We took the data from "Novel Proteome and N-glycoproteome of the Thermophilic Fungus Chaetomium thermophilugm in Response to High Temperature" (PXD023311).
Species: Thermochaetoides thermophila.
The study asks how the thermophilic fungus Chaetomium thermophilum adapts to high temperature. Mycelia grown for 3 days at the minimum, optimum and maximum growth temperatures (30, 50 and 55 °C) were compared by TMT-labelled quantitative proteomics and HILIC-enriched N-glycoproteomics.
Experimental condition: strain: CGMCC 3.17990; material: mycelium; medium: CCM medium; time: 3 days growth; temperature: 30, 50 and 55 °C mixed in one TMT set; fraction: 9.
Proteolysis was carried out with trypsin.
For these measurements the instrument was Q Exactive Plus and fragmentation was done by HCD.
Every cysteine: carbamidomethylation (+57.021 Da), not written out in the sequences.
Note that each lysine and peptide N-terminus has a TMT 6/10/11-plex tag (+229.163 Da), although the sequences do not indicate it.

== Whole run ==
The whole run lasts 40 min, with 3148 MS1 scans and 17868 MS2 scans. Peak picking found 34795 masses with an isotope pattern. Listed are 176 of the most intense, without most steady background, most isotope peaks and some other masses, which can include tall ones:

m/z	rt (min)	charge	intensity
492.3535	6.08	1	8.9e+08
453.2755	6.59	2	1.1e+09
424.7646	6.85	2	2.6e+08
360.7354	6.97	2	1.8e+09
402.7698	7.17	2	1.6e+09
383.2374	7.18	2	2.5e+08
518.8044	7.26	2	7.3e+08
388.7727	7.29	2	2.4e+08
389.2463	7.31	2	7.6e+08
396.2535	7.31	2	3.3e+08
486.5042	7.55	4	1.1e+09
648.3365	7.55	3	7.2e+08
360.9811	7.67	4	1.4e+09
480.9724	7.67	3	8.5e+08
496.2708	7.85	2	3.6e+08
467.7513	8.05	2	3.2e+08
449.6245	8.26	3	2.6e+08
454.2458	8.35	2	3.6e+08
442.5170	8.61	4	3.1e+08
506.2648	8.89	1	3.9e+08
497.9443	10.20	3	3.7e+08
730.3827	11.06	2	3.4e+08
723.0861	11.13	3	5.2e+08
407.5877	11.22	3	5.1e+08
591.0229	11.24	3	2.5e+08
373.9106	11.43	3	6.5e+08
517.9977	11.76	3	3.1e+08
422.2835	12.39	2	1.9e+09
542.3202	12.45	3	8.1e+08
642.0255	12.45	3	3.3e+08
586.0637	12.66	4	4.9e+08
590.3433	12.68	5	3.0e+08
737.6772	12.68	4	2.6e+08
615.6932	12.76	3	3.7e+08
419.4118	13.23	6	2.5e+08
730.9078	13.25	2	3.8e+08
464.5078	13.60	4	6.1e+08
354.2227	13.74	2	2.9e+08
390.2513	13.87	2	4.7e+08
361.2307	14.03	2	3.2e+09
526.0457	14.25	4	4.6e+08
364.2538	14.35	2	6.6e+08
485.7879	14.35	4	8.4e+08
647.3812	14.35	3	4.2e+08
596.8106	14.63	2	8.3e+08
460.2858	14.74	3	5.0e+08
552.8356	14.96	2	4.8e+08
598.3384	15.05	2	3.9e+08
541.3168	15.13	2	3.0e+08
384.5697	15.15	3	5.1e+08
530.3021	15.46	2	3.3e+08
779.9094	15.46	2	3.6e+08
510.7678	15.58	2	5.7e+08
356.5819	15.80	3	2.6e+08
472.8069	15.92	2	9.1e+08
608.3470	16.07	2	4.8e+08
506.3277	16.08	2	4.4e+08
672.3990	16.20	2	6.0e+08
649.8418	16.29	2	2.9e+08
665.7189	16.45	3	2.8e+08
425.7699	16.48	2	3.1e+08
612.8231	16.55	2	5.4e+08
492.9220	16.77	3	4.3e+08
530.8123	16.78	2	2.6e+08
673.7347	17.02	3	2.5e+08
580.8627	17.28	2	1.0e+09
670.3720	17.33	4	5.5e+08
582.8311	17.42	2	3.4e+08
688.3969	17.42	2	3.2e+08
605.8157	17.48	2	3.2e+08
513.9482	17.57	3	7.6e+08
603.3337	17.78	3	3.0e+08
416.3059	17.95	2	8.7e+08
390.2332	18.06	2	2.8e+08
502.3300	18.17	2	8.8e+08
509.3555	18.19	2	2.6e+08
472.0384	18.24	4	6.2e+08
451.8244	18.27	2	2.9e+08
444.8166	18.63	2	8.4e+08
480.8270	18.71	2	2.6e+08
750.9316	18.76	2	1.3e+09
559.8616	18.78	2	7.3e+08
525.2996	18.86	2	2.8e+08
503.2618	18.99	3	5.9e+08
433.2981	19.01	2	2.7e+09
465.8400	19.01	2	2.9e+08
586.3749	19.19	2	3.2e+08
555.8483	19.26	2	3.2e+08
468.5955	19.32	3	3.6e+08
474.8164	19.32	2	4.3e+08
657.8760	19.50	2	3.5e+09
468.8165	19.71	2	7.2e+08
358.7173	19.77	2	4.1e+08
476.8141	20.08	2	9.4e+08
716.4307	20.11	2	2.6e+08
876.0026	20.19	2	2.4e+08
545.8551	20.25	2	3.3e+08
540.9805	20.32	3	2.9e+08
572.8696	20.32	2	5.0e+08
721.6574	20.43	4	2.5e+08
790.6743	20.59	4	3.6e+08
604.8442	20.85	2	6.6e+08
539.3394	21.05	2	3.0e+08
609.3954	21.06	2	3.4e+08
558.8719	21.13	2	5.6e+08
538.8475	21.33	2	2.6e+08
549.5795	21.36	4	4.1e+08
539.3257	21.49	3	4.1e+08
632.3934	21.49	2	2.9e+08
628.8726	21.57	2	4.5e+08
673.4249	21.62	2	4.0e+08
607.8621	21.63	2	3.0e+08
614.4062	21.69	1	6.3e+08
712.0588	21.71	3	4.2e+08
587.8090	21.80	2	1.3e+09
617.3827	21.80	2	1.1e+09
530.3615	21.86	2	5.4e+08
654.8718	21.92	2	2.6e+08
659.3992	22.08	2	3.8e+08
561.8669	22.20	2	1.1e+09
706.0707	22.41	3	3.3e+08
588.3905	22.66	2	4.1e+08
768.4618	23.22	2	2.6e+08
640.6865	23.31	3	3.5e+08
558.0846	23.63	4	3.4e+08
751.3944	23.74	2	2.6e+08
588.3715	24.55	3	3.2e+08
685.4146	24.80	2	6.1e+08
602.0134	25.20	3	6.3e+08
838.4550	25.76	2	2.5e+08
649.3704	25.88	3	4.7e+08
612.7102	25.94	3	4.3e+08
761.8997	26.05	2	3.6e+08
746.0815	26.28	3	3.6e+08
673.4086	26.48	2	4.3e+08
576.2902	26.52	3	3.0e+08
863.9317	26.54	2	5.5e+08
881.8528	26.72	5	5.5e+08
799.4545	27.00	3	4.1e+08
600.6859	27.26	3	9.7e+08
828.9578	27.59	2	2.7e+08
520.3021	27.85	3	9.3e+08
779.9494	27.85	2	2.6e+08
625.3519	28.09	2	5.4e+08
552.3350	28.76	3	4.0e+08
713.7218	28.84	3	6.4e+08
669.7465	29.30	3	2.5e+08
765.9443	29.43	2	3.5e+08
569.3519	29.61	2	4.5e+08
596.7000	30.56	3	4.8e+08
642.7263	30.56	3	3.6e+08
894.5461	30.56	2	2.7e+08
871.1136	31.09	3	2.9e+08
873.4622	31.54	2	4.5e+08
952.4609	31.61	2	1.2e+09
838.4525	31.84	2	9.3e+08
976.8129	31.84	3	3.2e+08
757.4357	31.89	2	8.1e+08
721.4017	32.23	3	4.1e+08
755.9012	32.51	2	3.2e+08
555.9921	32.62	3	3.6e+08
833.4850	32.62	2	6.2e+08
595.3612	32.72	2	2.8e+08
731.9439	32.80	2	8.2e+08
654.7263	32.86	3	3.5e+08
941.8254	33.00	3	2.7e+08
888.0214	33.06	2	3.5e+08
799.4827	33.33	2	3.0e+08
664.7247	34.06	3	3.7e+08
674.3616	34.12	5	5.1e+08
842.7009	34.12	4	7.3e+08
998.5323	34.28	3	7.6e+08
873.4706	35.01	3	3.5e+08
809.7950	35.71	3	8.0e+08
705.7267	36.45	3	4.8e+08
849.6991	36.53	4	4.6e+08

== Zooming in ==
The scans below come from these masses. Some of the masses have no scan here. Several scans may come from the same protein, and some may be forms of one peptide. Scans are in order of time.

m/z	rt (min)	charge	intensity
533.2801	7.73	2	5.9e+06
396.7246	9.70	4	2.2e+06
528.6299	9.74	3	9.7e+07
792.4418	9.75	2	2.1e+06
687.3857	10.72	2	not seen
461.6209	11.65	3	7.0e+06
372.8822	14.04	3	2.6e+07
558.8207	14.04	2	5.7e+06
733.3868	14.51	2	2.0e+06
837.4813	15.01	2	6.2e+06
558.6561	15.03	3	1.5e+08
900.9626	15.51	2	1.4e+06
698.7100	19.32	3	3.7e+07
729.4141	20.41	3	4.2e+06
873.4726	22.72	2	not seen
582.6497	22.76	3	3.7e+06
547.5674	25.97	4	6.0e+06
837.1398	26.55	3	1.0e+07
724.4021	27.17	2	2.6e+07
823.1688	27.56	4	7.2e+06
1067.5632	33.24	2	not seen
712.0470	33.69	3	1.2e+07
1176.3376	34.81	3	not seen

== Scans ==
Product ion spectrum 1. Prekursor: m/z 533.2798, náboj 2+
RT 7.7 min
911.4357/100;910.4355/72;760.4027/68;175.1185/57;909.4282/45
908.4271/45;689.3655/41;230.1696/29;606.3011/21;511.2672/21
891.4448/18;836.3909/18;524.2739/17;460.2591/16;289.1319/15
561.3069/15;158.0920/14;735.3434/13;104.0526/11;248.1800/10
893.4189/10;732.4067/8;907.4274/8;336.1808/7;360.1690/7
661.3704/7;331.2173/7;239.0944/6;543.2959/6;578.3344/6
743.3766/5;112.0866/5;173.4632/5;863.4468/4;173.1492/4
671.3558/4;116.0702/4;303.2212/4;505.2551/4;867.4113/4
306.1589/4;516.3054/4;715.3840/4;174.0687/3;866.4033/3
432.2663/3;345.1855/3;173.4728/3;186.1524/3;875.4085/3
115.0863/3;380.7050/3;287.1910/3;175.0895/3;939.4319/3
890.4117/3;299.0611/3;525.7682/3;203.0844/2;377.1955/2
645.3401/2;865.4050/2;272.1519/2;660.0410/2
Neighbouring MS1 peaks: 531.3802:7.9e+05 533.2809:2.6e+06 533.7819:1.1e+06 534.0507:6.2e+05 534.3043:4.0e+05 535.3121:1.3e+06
Candidate: TETQAMR (99%)
Source protein: Mitochondrial intermembrane space import and assembly protein 40 (CTHT_0064920, G0SG38, Chaetomium thermophilum)
Peak identities:
imm. M	104.0526
imm. R-NH3	112.0866
y1-NH3	158.0920
int AM-CO	175.0895
y1	175.1185
int AM	203.0844
tag ion	230.1696
y2-NH3	289.1319
a1	303.2212
y2	306.1589
b1	331.2173
y3-NH3	360.1690
y3	377.1955
a2	432.2663
b2	460.2591
y4	505.2551
p-H2O++	524.2739
b3-H2O	543.2959
b3	561.3069
y5	606.3011
a4	661.3704
b4-H2O	671.3558
b4	689.3655
a5	732.4067
y6	735.3434
b5-NH3	743.3766
b5	760.4027
a6	863.4468
b6	891.4448

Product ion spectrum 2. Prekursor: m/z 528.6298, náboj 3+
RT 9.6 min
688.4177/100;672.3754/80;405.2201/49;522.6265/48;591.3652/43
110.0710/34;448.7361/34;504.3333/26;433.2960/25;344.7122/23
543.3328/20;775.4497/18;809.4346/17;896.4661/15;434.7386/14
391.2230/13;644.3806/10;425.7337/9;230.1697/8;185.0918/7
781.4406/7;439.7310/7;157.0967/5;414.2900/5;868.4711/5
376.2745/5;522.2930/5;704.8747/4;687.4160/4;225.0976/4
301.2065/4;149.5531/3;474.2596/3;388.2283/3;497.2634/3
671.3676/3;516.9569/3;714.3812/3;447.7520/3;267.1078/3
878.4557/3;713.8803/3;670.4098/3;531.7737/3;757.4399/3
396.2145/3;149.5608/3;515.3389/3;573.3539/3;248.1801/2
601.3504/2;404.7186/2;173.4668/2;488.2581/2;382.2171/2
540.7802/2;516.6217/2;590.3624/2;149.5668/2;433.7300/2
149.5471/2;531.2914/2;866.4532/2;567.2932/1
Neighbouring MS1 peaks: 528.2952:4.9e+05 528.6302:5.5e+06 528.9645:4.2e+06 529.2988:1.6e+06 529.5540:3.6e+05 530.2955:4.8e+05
Candidate: AIEEHSPSAGK (99%)
Source protein: 3-isopropylmalate dehydrogenase (CTHT_0023800, G0S522, Chaetomium thermophilum)
Peak identities:
imm. H	110.0710
int SP-CO	157.0967
int SP	185.0918
int HS	225.0976
tag ion	230.1697
int EH	267.1078
b1	301.2065
y5++	344.7122
y1	376.2745
y6++	388.2283
b5-H2O++	396.2145
b5++	405.2201
b2	414.2900
y2	433.2960
b6-H2O++	439.7310
y7-H2O++	447.7520
b6++	448.7361
b7-H2O++	488.2581
b7++	497.2634
y3	504.3333
a3	515.3389
p-H2O+++	522.6265
b8-H2O++	531.7737
b8++	540.7802
b3	543.3328
b9-H2O++	567.2932
y4-H2O	573.3539
y4	591.3652
a4	644.3806
y5-H2O	670.4098
b4	672.3754
y5	688.4177
y6-H2O	757.4399
y6	775.4497
a5	781.4406
b5	809.4346
a6	868.4711
b6-H2O	878.4557
b6	896.4661

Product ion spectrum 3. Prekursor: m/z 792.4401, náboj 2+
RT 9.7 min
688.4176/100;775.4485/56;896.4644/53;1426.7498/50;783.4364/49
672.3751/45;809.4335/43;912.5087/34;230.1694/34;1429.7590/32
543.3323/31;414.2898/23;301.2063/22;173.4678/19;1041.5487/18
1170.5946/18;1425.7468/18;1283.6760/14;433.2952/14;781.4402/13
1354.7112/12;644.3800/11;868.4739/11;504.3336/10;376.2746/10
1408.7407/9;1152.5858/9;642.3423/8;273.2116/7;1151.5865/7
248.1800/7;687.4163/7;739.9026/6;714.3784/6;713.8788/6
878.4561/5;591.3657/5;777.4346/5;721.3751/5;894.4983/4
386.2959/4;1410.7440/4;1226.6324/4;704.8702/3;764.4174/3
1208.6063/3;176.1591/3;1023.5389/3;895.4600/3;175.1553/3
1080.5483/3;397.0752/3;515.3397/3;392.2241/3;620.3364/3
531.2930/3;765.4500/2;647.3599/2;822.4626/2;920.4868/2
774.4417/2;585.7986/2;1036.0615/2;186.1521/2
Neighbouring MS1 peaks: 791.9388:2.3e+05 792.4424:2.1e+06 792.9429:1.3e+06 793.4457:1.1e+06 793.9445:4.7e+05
The same neutral mass as scan 2, in a different charge state and at about the same time. Recurring here: scan 2's b5, b6, y1, y2, y3, y4, y5 and y6.
Candidate: AIEEHSPSAGK (99%)
Source protein: 3-isopropylmalate dehydrogenase (CTHT_0023800, G0S522, Chaetomium thermophilum)
Peak identities:
tag ion	230.1694
a1	273.2116
b1	301.2063
y1	376.2746
a2	386.2959
b2	414.2898
y2	433.2952
y3	504.3336
a3	515.3397
b3	543.3323
y9++	585.7986
y4	591.3657
y10++	642.3423
a4	644.3800
b4	672.3751
y5	688.4176
y6	775.4485
a5	781.4402
p-H2O++	783.4364
b5	809.4335
a6	868.4739
b6-H2O	878.4561
y7-H2O	894.4983
b6	896.4644
y7	912.5087
y8-H2O	1023.5389
y8	1041.5487
b8	1080.5483
b9	1151.5865
y9-H2O	1152.5858
y9	1170.5946
b10	1208.6063
y10	1283.6760

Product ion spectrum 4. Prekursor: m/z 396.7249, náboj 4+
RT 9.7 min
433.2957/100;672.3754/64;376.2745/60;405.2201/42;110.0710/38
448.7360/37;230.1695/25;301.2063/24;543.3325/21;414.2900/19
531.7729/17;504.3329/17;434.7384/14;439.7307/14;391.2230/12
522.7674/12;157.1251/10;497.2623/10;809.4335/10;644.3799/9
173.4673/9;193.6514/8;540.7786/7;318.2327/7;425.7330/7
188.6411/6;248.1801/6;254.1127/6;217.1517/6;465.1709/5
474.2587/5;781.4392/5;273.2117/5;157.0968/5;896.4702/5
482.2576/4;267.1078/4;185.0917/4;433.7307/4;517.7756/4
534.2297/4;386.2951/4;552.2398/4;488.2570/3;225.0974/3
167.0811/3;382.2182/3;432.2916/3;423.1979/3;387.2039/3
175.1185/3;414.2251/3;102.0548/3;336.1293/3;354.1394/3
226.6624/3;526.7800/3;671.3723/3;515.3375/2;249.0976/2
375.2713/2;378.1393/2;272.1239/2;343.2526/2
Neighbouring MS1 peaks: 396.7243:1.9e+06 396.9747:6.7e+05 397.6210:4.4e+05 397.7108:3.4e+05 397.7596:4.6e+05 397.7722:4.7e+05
The same neutral mass as scan 2, at another charge and at about the same time. Recurring here: scan 2's b5++, b6, b6++, b7++, b8++, y1, y2 and y3.
Candidate: AIEEHSPSAGK (99%)
Source protein: 3-isopropylmalate dehydrogenase (CTHT_0023800, G0S522, Chaetomium thermophilum)
Peak identities:
imm. E	102.0548
imm. H	110.0710
int SP-CO	157.0968
int SP-H2O	167.0811
int SP	185.0917
y1++	188.6411
y2++	217.1517
int HS	225.0974
tag ion	230.1695
int EH-H2O	249.0976
int SPS-H2O	254.1127
int EH	267.1078
int SPS	272.1239
a1	273.2117
b1	301.2063
int EHS-H2O	336.1293
int EHS	354.1394
y1	376.2745
a2	386.2951
b5++	405.2201
b2	414.2900
y2	433.2957
b6-H2O++	439.7307
b6++	448.7360
b7-H2O++	488.2570
b7++	497.2623
y3	504.3329
a3	515.3375
b8-H2O++	531.7729
b8++	540.7786
b3	543.3325
a4	644.3799
b4	672.3754
a5	781.4392
b5	809.4335
b6	896.4702

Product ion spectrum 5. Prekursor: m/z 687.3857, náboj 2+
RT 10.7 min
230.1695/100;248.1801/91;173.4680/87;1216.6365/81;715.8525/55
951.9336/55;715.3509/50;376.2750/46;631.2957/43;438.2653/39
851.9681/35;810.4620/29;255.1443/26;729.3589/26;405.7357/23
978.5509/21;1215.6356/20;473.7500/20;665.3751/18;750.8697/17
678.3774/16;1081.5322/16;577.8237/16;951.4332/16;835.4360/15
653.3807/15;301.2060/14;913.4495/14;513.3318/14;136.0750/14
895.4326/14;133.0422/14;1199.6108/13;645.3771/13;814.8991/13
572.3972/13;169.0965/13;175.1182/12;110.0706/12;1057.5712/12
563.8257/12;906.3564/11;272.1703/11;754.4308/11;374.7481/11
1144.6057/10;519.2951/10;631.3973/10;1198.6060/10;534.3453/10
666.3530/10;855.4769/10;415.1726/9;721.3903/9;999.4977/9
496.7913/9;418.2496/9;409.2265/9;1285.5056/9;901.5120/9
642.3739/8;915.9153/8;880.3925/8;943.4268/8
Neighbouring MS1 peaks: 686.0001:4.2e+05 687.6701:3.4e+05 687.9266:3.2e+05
Candidate: STTTTNYK (90%)
Source protein: Mitochondrial genome maintenance protein MGM101 (CTHT_0044670, G0S960, Chaetomium thermophilum)
Peak identities:
imm. Y	136.0750
tag ion	230.1695
y1	376.2750
b2	418.2496
b3	519.2951
y3	653.3807
p-H2O++	678.3774
b5	721.3903
y4	754.4308
b6	835.4360
y5	855.4769
y7	1057.5712

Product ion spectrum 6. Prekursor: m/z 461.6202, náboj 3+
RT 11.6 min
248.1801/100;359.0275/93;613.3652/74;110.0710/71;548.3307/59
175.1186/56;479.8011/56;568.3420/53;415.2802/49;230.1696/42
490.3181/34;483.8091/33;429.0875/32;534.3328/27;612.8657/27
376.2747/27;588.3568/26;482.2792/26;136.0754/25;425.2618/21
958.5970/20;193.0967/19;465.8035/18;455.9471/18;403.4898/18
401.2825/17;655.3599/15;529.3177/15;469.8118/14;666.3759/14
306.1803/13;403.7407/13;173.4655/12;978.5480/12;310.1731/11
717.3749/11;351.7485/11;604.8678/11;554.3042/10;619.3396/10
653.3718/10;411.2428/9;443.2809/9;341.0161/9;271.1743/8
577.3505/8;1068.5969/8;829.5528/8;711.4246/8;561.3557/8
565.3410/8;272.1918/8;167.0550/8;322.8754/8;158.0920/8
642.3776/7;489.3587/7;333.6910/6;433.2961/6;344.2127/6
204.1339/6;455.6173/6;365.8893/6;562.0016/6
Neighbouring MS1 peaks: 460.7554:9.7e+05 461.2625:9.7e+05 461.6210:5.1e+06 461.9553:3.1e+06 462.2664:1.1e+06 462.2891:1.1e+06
Candidate: KIEELHR (40%); KLEELHR (25%); something else (35%)
Source protein: Dynamin-like GTPase MGM1, mitochondrial (MGM1, G0SGC7, Chaetomium thermophilum), if the peptide is right
Peak identities for the first candidate:
imm. H	110.0710
y1-NH3	158.0920
y1	175.1186
tag ion	230.1696
b3++	415.2802
y3	425.2618
p-H2O+++	455.6173
p-NH3+++	455.9471
b4++	479.8011
y4	554.3042
b6++	604.8678
b3	829.5528
b4	958.5970

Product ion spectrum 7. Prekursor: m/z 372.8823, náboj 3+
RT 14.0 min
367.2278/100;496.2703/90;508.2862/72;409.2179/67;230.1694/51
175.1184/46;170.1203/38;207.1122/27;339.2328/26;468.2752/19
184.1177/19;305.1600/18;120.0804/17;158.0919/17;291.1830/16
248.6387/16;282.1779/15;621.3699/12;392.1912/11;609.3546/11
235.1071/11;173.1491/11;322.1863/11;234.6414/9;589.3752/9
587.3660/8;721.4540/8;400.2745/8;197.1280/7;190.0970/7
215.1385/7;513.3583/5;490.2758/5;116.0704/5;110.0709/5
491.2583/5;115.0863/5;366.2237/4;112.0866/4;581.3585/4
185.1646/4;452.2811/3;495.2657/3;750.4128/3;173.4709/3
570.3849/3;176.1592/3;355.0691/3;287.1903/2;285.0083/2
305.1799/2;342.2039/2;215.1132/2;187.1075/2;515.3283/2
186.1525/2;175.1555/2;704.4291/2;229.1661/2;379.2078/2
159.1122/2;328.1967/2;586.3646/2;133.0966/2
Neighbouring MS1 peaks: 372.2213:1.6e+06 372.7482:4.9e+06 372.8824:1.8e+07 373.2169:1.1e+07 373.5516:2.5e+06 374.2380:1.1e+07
Candidate: HEIVSFR (99%)
Source protein: acetylornithine transaminase (CTHT_0015760, G0S227, Chaetomium thermophilum)
Peak identities:
imm. H	110.0709
imm. R-NH3	112.0866
imm. F	120.0804
y1-NH3	158.0919
int VS-CO	159.1122
y1	175.1184
b1++	184.1177
int VS	187.1075
int SF-CO	207.1122
tag ion	230.1694
int SF	235.1071
b2++	248.6387
y2-NH3	305.1600
b3++	305.1799
y2	322.1863
a1	339.2328
int EIV	342.2039
b1	367.2278
y3-NH3	392.1912
y3	409.2179
a2	468.2752
y4-H2O	490.2758
y4-NH3	491.2583
b2	496.2703
y4	508.2862
a3	581.3585
b3	609.3546
y5	621.3699
y6	750.4128

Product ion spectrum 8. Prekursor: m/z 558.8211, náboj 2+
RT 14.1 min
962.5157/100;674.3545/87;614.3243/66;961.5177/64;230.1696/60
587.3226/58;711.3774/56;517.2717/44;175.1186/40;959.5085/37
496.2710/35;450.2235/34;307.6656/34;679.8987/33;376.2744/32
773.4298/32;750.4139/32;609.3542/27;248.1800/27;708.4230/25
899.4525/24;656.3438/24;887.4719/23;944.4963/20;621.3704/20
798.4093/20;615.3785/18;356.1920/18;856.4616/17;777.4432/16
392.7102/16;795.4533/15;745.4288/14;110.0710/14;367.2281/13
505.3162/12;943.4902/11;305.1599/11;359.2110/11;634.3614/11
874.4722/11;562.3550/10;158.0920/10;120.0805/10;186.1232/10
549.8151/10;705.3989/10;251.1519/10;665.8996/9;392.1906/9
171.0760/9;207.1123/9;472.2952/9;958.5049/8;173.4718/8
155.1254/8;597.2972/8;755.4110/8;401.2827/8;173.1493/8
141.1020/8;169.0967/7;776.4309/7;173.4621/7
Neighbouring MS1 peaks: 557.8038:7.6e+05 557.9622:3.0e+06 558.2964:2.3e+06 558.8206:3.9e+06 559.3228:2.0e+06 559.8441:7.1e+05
Same neutral mass as scan 7, at another charge and at about the same time. Recurring here: that scan's b1, b2, b3, y1, y5 and y6.
Candidate: HEIVSFR (99%)
Source protein: acetylornithine transaminase (CTHT_0015760, G0S227, Chaetomium thermophilum)
Peak identities:
imm. H	110.0710
imm. F	120.0805
y1-NH3	158.0920
y1	175.1186
tag ion	230.1696
y2-NH3	305.1599
b1	367.2281
y3-NH3	392.1906
b2	496.2710
p-H2O++	549.8151
b3	609.3542
y5	621.3704
b4	708.4230
y6	750.4139
b5-H2O	777.4432
b5	795.4533

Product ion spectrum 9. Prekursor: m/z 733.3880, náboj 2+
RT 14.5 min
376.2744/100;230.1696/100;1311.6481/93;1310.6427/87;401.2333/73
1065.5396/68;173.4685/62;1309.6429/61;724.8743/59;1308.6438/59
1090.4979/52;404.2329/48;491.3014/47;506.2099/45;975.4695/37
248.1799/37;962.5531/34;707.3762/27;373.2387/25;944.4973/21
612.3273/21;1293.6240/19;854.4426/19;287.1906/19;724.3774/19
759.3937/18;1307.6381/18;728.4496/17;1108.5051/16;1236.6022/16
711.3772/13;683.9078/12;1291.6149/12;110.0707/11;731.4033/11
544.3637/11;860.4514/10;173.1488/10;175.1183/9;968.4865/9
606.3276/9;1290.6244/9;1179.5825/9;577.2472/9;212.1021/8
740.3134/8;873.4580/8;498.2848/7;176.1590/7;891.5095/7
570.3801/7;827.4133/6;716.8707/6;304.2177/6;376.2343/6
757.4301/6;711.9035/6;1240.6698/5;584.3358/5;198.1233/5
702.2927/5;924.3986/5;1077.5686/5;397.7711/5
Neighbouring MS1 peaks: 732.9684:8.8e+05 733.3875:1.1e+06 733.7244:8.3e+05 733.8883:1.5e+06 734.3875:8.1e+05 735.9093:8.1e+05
Candidate: GNPNFTDDK (99%)
Source protein: Uncharacterized protein (CTHT_0005880, G0RY93, Chaetomium thermophilum)
Peak identities:
tag ion	230.1696
b1	287.1906
a2	373.2387
y1	376.2744
b2	401.2333
y2	491.3014
b3	498.2848
a4	584.3358
y3	606.3276
b4	612.3273
y4	707.3762
p-H2O++	724.3774
p-NH3++	724.8743
a5	731.4033
b5	759.3937
y5	854.4426
b6	860.4514
y6	968.4865
b7	975.4695
y7	1065.5396
b8	1090.4979
y8	1179.5825

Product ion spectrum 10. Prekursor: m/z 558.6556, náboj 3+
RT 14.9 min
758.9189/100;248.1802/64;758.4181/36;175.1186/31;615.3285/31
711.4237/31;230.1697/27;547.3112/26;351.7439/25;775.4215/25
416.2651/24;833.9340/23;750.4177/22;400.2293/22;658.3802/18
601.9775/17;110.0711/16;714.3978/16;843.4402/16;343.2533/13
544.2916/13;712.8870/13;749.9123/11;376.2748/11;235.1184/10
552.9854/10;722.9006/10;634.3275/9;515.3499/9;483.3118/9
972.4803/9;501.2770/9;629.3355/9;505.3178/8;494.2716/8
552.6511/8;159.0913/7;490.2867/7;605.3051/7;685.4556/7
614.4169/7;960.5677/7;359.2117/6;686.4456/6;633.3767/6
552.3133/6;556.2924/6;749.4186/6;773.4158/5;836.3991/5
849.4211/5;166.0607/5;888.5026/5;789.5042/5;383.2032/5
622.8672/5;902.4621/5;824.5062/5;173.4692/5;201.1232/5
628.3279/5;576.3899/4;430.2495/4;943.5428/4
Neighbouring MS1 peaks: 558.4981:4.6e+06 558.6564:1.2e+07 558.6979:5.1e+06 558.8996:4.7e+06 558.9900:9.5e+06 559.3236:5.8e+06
Candidate: EANAVEEAVKR (99%)
Source protein: 3-isopropylmalate dehydrogenase (CTHT_0023800, G0S522, Chaetomium thermophilum)
Peak identities:
y1	175.1186
tag ion	230.1697
y4++	351.7439
b1	359.2117
y5++	416.2651
b2	430.2495
y2-NH3	515.3499
b3	544.2916
p-H2O+++	552.6511
p-NH3+++	552.9854
y3-NH3	614.4169
b4	615.3285
y10++	658.3802
y4-NH3	685.4556
b5	714.3978
b6	843.4402
y6-NH3	943.5428
y6	960.5677
b7	972.4803

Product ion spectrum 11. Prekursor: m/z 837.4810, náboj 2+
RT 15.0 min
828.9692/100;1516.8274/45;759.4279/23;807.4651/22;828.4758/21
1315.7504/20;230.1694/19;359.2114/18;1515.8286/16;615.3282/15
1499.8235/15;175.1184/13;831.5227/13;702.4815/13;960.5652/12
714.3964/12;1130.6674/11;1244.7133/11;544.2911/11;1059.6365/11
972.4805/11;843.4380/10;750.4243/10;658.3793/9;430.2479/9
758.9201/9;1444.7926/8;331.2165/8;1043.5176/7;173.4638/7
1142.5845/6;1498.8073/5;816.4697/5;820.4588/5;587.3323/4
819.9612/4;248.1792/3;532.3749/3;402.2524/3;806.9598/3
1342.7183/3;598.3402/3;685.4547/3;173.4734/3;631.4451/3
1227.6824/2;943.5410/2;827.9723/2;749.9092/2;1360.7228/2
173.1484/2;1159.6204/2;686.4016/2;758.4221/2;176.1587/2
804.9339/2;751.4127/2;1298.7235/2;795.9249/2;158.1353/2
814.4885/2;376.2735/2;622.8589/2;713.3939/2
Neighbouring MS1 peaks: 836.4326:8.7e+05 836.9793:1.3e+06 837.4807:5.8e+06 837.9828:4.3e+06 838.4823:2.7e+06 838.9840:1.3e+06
The same neutral mass as scan 10, at another charge and at about the same time. Shared peaks include that scan's b3, b4, b5, b6, b7, y1, y6 and y10++.
Candidate: EANAVEEAVKR (99%)
Source protein: 3-isopropylmalate dehydrogenase (CTHT_0023800, G0S522, Chaetomium thermophilum)
Peak identities:
y1	175.1184
tag ion	230.1694
a1	331.2165
b1	359.2114
a2	402.2524
b2	430.2479
y2	532.3749
b3	544.2911
a4	587.3323
b4	615.3282
y9++	622.8589
y3	631.4451
y10++	658.3793
y4-NH3	685.4547
a5	686.4016
y4	702.4815
b5	714.3964
b10++	750.4243
y5-NH3	814.4885
p-H2O++	828.4758
p-NH3++	828.9692
y5	831.5227
b6	843.4380
y6-NH3	943.5410
y6	960.5652
b7	972.4805
b8	1043.5176
y7	1059.6365
y8	1130.6674
b9	1142.5845
y9-NH3	1227.6824
y9	1244.7133
y10-NH3	1298.7235
y10	1315.7504

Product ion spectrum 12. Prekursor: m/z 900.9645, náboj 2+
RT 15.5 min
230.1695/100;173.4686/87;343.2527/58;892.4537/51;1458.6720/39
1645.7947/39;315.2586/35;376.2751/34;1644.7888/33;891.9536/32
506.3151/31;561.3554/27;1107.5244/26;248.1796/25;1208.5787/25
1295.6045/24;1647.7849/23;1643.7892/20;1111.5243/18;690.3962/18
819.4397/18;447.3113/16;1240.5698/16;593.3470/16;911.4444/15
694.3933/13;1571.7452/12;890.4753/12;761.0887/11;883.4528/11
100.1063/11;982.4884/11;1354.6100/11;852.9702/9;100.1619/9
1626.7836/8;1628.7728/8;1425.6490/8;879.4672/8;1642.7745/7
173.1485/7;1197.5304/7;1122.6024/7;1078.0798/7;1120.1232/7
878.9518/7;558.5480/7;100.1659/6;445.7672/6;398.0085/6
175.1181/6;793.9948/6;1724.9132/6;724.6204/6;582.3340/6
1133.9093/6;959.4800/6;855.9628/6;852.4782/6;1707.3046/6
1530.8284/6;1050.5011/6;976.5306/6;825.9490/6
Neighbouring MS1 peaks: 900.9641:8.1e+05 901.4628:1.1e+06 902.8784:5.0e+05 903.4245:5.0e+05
Candidate: IYSTGCAEENAK (99%)
Source protein: Mitochondrial genome maintenance protein MGM101 (CTHT_0044670, G0S960, Chaetomium thermophilum)
Peak identities:
tag ion	230.1695
a1	315.2586
b1	343.2527
y1	376.2751
y2	447.3113
b2	506.3151
y3	561.3554
b3	593.3470
y4	690.3962
b4	694.3933
y5	819.4397
a6	883.4528
y6	890.4753
p-H2O++	891.9536
p-NH3++	892.4537
b6	911.4444
b7	982.4884
y7	1050.5011
y8	1107.5244
b8	1111.5243
y9	1208.5787
b9	1240.5698
y10	1295.6045
b10	1354.6100
b11	1425.6490
y11	1458.6720

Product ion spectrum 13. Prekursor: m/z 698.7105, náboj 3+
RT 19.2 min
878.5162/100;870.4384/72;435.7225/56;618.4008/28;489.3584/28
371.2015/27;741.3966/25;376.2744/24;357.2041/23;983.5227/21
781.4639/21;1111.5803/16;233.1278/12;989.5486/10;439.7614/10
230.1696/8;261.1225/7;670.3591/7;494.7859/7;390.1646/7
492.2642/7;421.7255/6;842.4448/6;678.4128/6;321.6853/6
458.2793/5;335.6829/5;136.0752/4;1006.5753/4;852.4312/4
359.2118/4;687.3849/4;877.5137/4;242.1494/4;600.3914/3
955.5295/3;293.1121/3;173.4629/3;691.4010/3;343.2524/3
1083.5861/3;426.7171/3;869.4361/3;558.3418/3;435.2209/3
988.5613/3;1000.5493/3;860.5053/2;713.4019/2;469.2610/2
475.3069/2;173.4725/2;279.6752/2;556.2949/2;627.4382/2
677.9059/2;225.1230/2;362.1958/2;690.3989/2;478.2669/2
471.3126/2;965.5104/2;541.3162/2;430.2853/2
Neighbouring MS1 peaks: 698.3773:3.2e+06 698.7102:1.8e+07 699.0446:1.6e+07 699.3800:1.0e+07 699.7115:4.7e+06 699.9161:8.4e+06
Candidate: ELEPGSPEALEHEAK (55%); something else (45%)
Source protein: Mitochondrial intermembrane space import and assembly protein 40 (CTHT_0064920, G0SG38, Chaetomium thermophilum), if the peptide is right
Peak identities:
tag ion	230.1696
y3-H2O++	279.6752
y4++	357.2041
b1	359.2118
y1	376.2744
y5++	421.7255
y2-NH3	430.2853
y6-H2O++	469.2610
y6++	478.2669
y3-H2O	558.3418
y10++	670.3591
y4	713.4019
b6	842.4448
y6	955.5295

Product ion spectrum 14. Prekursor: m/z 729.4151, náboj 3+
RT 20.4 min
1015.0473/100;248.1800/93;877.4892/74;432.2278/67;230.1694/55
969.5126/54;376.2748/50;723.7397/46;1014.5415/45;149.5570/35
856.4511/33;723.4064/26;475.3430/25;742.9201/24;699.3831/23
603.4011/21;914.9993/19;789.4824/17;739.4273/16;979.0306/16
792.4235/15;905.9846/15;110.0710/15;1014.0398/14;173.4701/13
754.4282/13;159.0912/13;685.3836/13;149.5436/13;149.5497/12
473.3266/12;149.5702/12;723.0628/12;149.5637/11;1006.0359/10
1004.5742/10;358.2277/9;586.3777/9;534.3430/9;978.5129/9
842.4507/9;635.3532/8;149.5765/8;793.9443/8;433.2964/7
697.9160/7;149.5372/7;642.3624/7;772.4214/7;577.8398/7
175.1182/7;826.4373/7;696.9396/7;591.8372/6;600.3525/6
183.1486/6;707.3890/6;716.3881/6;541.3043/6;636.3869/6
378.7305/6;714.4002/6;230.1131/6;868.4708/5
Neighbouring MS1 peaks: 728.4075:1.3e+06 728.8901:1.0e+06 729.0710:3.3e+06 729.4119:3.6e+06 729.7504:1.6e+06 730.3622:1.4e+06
Candidate: QLERPLSESQWQVK (99%)
Source protein: Putative RNA-binding protein (CTHT_0013570, G0S1H0, Chaetomium thermophilum)
Peak identities:
imm. W	159.0912
tag ion	230.1694
b1	358.2277
y1	376.2748
b4++	378.7305
y2	475.3430
y3-NH3	586.3777
b8++	591.8372
b3	600.3525
y3	603.4011
b9++	635.3532
b10++	699.3831
p-H2O+++	723.4064
p-NH3+++	723.7397
b4-NH3	739.4273
y4	789.4824
b11++	792.4235
y11++	793.9443
b12++	856.4511
b13++	905.9846
y13++	914.9993
y6	1004.5742

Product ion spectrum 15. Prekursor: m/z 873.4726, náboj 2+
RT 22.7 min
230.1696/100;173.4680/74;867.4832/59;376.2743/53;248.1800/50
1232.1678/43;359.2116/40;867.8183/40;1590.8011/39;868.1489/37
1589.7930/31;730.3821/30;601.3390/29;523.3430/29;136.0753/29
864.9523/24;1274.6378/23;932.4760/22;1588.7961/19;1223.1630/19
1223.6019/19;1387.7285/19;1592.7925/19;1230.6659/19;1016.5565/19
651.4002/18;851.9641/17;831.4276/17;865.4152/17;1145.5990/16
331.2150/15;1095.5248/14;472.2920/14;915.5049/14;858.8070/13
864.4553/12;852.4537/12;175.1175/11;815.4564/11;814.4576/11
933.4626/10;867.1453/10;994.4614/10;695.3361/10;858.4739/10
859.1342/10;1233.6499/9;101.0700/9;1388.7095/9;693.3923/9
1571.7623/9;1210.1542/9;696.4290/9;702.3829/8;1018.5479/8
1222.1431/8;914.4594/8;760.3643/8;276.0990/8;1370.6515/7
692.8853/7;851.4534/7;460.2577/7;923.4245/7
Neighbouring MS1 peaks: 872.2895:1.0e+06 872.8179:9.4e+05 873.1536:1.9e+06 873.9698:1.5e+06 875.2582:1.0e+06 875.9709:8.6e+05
Candidate: ELEETTYQFK (99%)
Source protein: Dynamin-like GTPase MGM1, mitochondrial (MGM1, G0SGC7, Chaetomium thermophilum)
Peak identities:
imm. Q	101.0700
imm. Y	136.0753
tag ion	230.1696
a1	331.2150
b1	359.2116
y1	376.2743
b2	472.2920
y2	523.3430
b3	601.3390
y3	651.4002
a4	702.3829
b4	730.3821
y4	814.4576
y4 13C	815.4564
b5	831.4276
p-H2O++	864.4553
p-NH3++	864.9523
b6-H2O	914.4594
y5	915.5049
b6	932.4760
y6	1016.5565
b7	1095.5248
y7	1145.5990
b8	1223.6019
y8	1274.6378
b9	1370.6515
y9	1387.7285

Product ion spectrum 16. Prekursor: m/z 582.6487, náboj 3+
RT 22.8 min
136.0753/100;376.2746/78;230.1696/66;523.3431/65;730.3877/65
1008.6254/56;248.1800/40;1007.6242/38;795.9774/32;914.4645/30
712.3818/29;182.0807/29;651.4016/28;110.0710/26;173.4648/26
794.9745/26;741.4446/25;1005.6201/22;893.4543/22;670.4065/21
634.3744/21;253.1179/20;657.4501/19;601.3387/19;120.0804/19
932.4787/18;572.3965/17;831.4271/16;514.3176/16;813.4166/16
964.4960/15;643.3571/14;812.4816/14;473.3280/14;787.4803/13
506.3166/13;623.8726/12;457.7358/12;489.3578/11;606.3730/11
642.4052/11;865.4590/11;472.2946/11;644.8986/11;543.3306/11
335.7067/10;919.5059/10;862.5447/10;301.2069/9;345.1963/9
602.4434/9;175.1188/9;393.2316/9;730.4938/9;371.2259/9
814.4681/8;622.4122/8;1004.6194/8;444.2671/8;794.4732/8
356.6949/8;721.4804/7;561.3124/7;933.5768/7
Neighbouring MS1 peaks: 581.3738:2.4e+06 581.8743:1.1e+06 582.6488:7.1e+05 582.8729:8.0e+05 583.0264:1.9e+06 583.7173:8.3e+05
Same neutral mass as scan 15, at another charge and at about the same time. The peaks in common include scan 15's b3, b4, b5, b6, y1, y2, y3 and y4.
Candidate: ELEETTYQFK (99%)
Source protein: Dynamin-like GTPase MGM1, mitochondrial (MGM1, G0SGC7, Chaetomium thermophilum)
Peak identities:
imm. F	120.0804
imm. Y	136.0753
tag ion	230.1696
y1	376.2746
b2	472.2946
y2-NH3	506.3166
y2	523.3431
b3	601.3387
y3-NH3	634.3744
y3	651.4016
b4	730.3877
b5-H2O	813.4166
y4	814.4681
b5	831.4271
b6-H2O	914.4645
b6	932.4787

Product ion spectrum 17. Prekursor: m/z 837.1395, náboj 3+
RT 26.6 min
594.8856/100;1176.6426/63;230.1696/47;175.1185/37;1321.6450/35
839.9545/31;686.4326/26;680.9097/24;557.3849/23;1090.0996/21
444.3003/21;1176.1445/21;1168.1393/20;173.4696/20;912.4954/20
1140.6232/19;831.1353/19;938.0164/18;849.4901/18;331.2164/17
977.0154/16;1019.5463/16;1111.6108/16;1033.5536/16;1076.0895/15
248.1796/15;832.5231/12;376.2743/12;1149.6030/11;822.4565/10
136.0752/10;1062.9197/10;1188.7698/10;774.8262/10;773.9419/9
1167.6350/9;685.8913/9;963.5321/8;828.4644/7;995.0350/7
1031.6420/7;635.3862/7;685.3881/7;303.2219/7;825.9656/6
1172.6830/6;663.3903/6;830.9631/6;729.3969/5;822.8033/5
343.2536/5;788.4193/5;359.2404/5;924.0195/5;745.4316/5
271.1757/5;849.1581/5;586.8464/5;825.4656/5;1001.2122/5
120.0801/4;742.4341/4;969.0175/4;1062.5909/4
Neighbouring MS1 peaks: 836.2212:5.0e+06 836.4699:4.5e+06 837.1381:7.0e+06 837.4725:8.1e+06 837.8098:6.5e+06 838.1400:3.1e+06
Candidate: TLIEYNGEGDKPVYLAIR (99%)
Source protein: Putative heme binding protein (CTHT_0035090, G0S6P2, Chaetomium thermophilum)
Peak identities:
imm. Y	136.0752
y1	175.1185
tag ion	230.1696
y2-NH3	271.1757
a1	303.2219
b1	331.2164
y3	359.2404
b2	444.3003
b3	557.3849
y8++	594.8856
y5	635.3862
y10++	680.9097
b4	686.4326
y11++	745.4316
y12++	773.9419
y13-NH3++	822.4565
y13++	830.9631
p-H2O+++	831.1353
b11++	839.9545
b5	849.4901
y14++	912.4954
b13++	938.0164
b6	963.5321
y15++	977.0154
b14++	1019.5463
y16++	1033.5536
b15++	1076.0895
y17++	1090.0996
b16++	1111.6108
b8	1149.6030
b17++	1168.1393
y8	1188.7698
b10	1321.6450

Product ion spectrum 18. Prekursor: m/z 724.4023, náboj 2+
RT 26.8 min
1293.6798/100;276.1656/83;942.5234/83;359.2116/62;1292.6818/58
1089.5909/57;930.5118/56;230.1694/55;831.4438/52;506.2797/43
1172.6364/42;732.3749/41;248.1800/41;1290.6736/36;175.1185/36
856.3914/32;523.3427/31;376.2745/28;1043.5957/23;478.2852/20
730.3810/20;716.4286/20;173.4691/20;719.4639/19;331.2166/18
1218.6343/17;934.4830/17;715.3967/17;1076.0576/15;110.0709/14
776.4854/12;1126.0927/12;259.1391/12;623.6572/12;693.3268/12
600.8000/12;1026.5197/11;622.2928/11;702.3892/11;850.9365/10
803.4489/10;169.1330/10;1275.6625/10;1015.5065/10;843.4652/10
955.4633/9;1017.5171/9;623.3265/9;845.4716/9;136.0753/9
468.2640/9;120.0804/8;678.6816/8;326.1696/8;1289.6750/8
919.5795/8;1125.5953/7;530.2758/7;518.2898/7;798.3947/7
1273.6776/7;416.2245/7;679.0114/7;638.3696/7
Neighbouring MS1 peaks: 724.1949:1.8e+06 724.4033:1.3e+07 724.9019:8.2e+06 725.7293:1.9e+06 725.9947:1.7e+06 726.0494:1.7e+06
Candidate: EFPEVVLETR (99%)
Source protein: acetylornithine transaminase (CTHT_0015760, G0S227, Chaetomium thermophilum)
Peak identities:
imm. F	120.0804
y1	175.1185
tag ion	230.1694
y2-NH3	259.1391
y2	276.1656
int PEV	326.1696
a1	331.2166
b1	359.2116
a2	478.2852
b2	506.2797
y4	518.2898
p-H2O++	715.3967
y6	716.4286
b4	732.3749
a5	803.4489
b5	831.4438
y7	845.4716
b6	930.5118
y8	942.5234
b7	1043.5957
y9	1089.5909
b8	1172.6364
b9	1273.6776

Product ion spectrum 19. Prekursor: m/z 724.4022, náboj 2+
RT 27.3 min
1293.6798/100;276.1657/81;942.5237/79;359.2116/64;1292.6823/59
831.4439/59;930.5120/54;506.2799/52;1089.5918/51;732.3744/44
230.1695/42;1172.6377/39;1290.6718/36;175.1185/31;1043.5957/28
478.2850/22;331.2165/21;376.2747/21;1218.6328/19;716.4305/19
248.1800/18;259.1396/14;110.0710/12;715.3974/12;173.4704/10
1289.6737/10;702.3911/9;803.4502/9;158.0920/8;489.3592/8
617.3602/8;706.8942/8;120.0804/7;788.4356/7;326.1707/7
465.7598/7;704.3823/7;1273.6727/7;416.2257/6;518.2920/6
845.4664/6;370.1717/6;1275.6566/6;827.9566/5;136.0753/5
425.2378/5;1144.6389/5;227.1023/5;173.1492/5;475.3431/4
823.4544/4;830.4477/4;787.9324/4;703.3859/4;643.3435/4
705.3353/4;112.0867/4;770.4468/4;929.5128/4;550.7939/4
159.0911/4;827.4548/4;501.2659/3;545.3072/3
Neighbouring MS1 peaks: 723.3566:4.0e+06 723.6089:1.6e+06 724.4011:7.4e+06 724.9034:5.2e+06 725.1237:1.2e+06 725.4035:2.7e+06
Same precursor as scan 18. The peaks in common include scan 18's b8, y1, y2, y4, y6, y7, y8 and y9.
Candidate: EFPEVVLETR (99%)
Source protein: acetylornithine transaminase (CTHT_0015760, G0S227, Chaetomium thermophilum)
Peak identities:
imm. R-NH3	112.0867
imm. F	120.0804
y1-NH3	158.0920
y1	175.1185
int PE	227.1023
tag ion	230.1695
y2-NH3	259.1396
y2	276.1657
int PEV	326.1707
a1	331.2165
b1	359.2116
int PEVV	425.2378
a2	478.2850
y4-NH3	501.2659
b2	506.2799
y4	518.2920
y5	617.3602
a4	704.3823
p-H2O++	715.3974
y6	716.4305
b4	732.3744
a5	803.4502
y7-H2O	827.4548
b5	831.4439
y7	845.4664
b6	930.5120
y8	942.5237
b7	1043.5957
y9	1089.5918
a8	1144.6389
b8	1172.6377

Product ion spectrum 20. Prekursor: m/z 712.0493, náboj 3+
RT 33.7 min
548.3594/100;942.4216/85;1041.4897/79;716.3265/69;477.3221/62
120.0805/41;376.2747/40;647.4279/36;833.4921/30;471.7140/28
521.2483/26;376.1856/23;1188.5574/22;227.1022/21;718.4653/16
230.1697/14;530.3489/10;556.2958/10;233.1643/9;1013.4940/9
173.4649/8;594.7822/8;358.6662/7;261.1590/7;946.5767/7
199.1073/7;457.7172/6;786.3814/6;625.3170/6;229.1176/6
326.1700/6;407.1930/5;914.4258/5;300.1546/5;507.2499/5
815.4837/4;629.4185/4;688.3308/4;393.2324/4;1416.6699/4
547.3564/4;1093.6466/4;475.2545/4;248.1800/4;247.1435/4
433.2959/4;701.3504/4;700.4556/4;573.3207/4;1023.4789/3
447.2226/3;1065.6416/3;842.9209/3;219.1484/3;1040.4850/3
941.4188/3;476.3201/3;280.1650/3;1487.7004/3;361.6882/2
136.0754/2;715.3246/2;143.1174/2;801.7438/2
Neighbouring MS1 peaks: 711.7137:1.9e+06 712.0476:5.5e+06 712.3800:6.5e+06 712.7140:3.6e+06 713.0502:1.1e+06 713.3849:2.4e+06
Candidate: YYCPEVFLDAVATK (99%)
Source protein: Dynamin-like GTPase MGM1, mitochondrial (MGM1, G0SGC7, Chaetomium thermophilum)
Peak identities:
imm. F	120.0805
imm. Y	136.0754
int PE-CO	199.1073
int VF-CO	219.1484
int PE	227.1022
int EV	229.1176
tag ion	230.1697
int FL-CO	233.1643
int VF	247.1435
int FL	261.1590
int LDA	300.1546
int PEV	326.1700
int EVF	376.1856
y1	376.2747
b1	393.2324
int FLDA	447.2226
int VFLD	475.2545
y2	477.3221
y3-H2O	530.3489
y3	548.3594
b2	556.2958
y4-H2O	629.4185
y4	647.4279
a3	688.3308
y5-H2O	700.4556
int PEVFLD	701.3504
b3	716.3265
y5	718.4653
y6-H2O	815.4837
y6	833.4921
a5	914.4258
b5	942.4216
y7	946.5767
a6	1013.4940
b6-H2O	1023.4789
b6	1041.4897
y8	1093.6466
b7	1188.5574
b9	1416.6699
b10	1487.7004

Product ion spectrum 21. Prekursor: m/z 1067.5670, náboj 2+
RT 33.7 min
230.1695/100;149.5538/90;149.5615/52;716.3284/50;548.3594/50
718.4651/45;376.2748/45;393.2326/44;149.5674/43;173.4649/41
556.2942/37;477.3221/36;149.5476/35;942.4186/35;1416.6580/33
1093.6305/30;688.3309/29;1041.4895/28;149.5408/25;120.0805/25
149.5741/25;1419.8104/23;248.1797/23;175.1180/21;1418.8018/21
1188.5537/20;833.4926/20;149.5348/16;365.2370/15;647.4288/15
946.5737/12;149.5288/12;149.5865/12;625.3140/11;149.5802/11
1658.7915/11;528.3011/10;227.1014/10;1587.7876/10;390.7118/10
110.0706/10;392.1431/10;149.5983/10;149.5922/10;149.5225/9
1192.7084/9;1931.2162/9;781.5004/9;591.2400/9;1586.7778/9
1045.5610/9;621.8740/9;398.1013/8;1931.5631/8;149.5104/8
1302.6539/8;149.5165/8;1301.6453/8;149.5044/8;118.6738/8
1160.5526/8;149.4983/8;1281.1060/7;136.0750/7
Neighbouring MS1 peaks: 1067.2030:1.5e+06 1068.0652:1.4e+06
The same neutral mass as scan 20, at another charge and at about the same time. Recurring here: that scan's y1, y2, y3, y4, y5, y6, y7 and y8.
Candidate: YYCPEVFLDAVATK (99%)
Source protein: Dynamin-like GTPase MGM1, mitochondrial (MGM1, G0SGC7, Chaetomium thermophilum)
Peak identities:
imm. F	120.0805
imm. Y	136.0750
int PE	227.1014
tag ion	230.1695
a1	365.2370
y1	376.2748
b1	393.2326
y2	477.3221
a2	528.3011
y3	548.3594
b2	556.2942
y4	647.4288
a3	688.3309
b3	716.3284
y5	718.4651
y6	833.4926
b5	942.4186
y7	946.5737
b6	1041.4895
y8	1093.6305
b7	1188.5537
y9	1192.7084
b8	1301.6453
b8 13C	1302.6539
b9	1416.6580
y11	1418.8018
y11 13C	1419.8104
b11	1586.7778
b11 13C	1587.7876

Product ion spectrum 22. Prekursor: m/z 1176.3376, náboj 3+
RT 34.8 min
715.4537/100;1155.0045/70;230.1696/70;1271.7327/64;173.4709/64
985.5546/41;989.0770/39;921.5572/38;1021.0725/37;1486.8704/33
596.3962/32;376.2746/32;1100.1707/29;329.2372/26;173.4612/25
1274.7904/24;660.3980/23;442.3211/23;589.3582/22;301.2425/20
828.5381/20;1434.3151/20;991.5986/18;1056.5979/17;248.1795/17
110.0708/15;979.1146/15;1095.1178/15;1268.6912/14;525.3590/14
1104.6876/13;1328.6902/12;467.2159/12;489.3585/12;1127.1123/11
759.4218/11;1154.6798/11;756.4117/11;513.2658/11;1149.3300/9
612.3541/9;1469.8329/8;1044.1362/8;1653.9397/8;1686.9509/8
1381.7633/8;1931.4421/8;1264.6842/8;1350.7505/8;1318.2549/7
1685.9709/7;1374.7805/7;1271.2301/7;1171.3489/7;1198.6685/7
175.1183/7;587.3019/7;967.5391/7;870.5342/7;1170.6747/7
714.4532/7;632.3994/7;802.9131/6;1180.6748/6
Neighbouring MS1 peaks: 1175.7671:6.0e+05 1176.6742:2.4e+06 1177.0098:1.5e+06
Candidate: VLM(+15.99)APIDPMDIEIKPDGIIYLPEIK (99%)
Source protein: Mitochondrial genome maintenance protein MGM101 (CTHT_0044670, G0S960, Chaetomium thermophilum)
Peak identities:
tag ion	230.1696
a1	301.2425
b1	329.2372
y1	376.2746
b2	442.3211
y2	489.3585
b3-CH4SO	525.3590
b3	589.3582
b4-CH4SO	596.3962
a4	632.3994
b4	660.3980
y4	715.4537
y5	828.5381
b6	870.5342
b7-CH4SO	921.5572
b7-H2O	967.5391
y13++	979.1146
b7	985.5546
y6	991.5986
b14++	1021.0725
y15++	1100.1707
y7	1104.6876
b16++	1127.1123
p-CH4SO+++	1155.0045
p-NH3+++	1170.6747
b10-CH4SO	1264.6842
y18++	1271.7327
y9	1274.7904
b10	1328.6902
y21++	1434.3151
y22++	1469.8329
y11	1486.8704

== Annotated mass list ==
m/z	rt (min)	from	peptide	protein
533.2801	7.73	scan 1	TETQAMR	Mitochondrial intermembrane space import and assembly protein 40 (G0SG38)
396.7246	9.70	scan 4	AIEEHSPSAGK	3-isopropylmalate dehydrogenase (G0S522)
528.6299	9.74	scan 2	AIEEHSPSAGK	3-isopropylmalate dehydrogenase (G0S522)
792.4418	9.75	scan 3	AIEEHSPSAGK	3-isopropylmalate dehydrogenase (G0S522)
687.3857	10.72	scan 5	STTTTNYK	Mitochondrial genome maintenance protein MGM101 (G0S960)
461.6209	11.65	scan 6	KIEELHR (only a guess)	MGM1, if the peptide is right
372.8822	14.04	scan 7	HEIVSFR	acetylornithine transaminase (G0S227)
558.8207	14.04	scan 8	HEIVSFR	acetylornithine transaminase (G0S227)
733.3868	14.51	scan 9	GNPNFTDDK	Uncharacterized protein (G0RY93)
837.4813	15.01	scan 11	EANAVEEAVKR	3-isopropylmalate dehydrogenase (G0S522)
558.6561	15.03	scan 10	EANAVEEAVKR	3-isopropylmalate dehydrogenase (G0S522)
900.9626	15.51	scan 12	IYSTGCAEENAK	Mitochondrial genome maintenance protein MGM101 (G0S960)
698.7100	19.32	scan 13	ELEPGSPEALEHEAK (uncertain)	Mitochondrial intermembrane space import and assembly protein 40 (G0SG38), if the peptide is right
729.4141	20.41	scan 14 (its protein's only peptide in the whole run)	QLERPLSESQWQVK	Putative RNA-binding protein (G0S1H0) (rests on one peptide)
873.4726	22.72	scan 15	ELEETTYQFK	MGM1
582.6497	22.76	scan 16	ELEETTYQFK	MGM1
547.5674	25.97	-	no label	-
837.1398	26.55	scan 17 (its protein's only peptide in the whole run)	TLIEYNGEGDKPVYLAIR	Putative heme binding protein (G0S6P2) (rests on one peptide)
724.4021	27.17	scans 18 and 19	EFPEVVLETR	acetylornithine transaminase (G0S227)
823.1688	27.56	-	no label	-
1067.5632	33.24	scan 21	YYCPEVFLDAVATK	MGM1
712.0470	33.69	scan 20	YYCPEVFLDAVATK	MGM1
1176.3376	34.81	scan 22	VLM(+15.99)APIDPMDIEIKPDGIIYLPEIK	Mitochondrial genome maintenance protein MGM101 (G0S960)

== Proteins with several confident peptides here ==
- Scans 2, 3, 4, 10 and 11: 2 peptides of 3-isopropylmalate dehydrogenase (CTHT_0023800, G0S522, Chaetomium thermophilum). These scans cover residues 815-825 and 1111-1121 of its 1155 residues.
- Scans 5, 12 and 22: 3 peptides of Mitochondrial genome maintenance protein MGM101 (CTHT_0044670, G0S960, Chaetomium thermophilum). These scans cover residues 34-45, 189-196 and 291-315 of its 447 residues.
- Scans 7, 8, 18 and 19: 2 peptides of acetylornithine transaminase (CTHT_0015760, G0S227, Chaetomium thermophilum). These scans cover residues 181-187 and 379-388 of its 452 residues.
- Scans 15, 16, 20 and 21: 2 peptides of Dynamin-like GTPase MGM1, mitochondrial (MGM1, G0SGC7, Chaetomium thermophilum). These scans cover residues 531-540 and 819-832 of its 939 residues. Scan 6 may belong here too.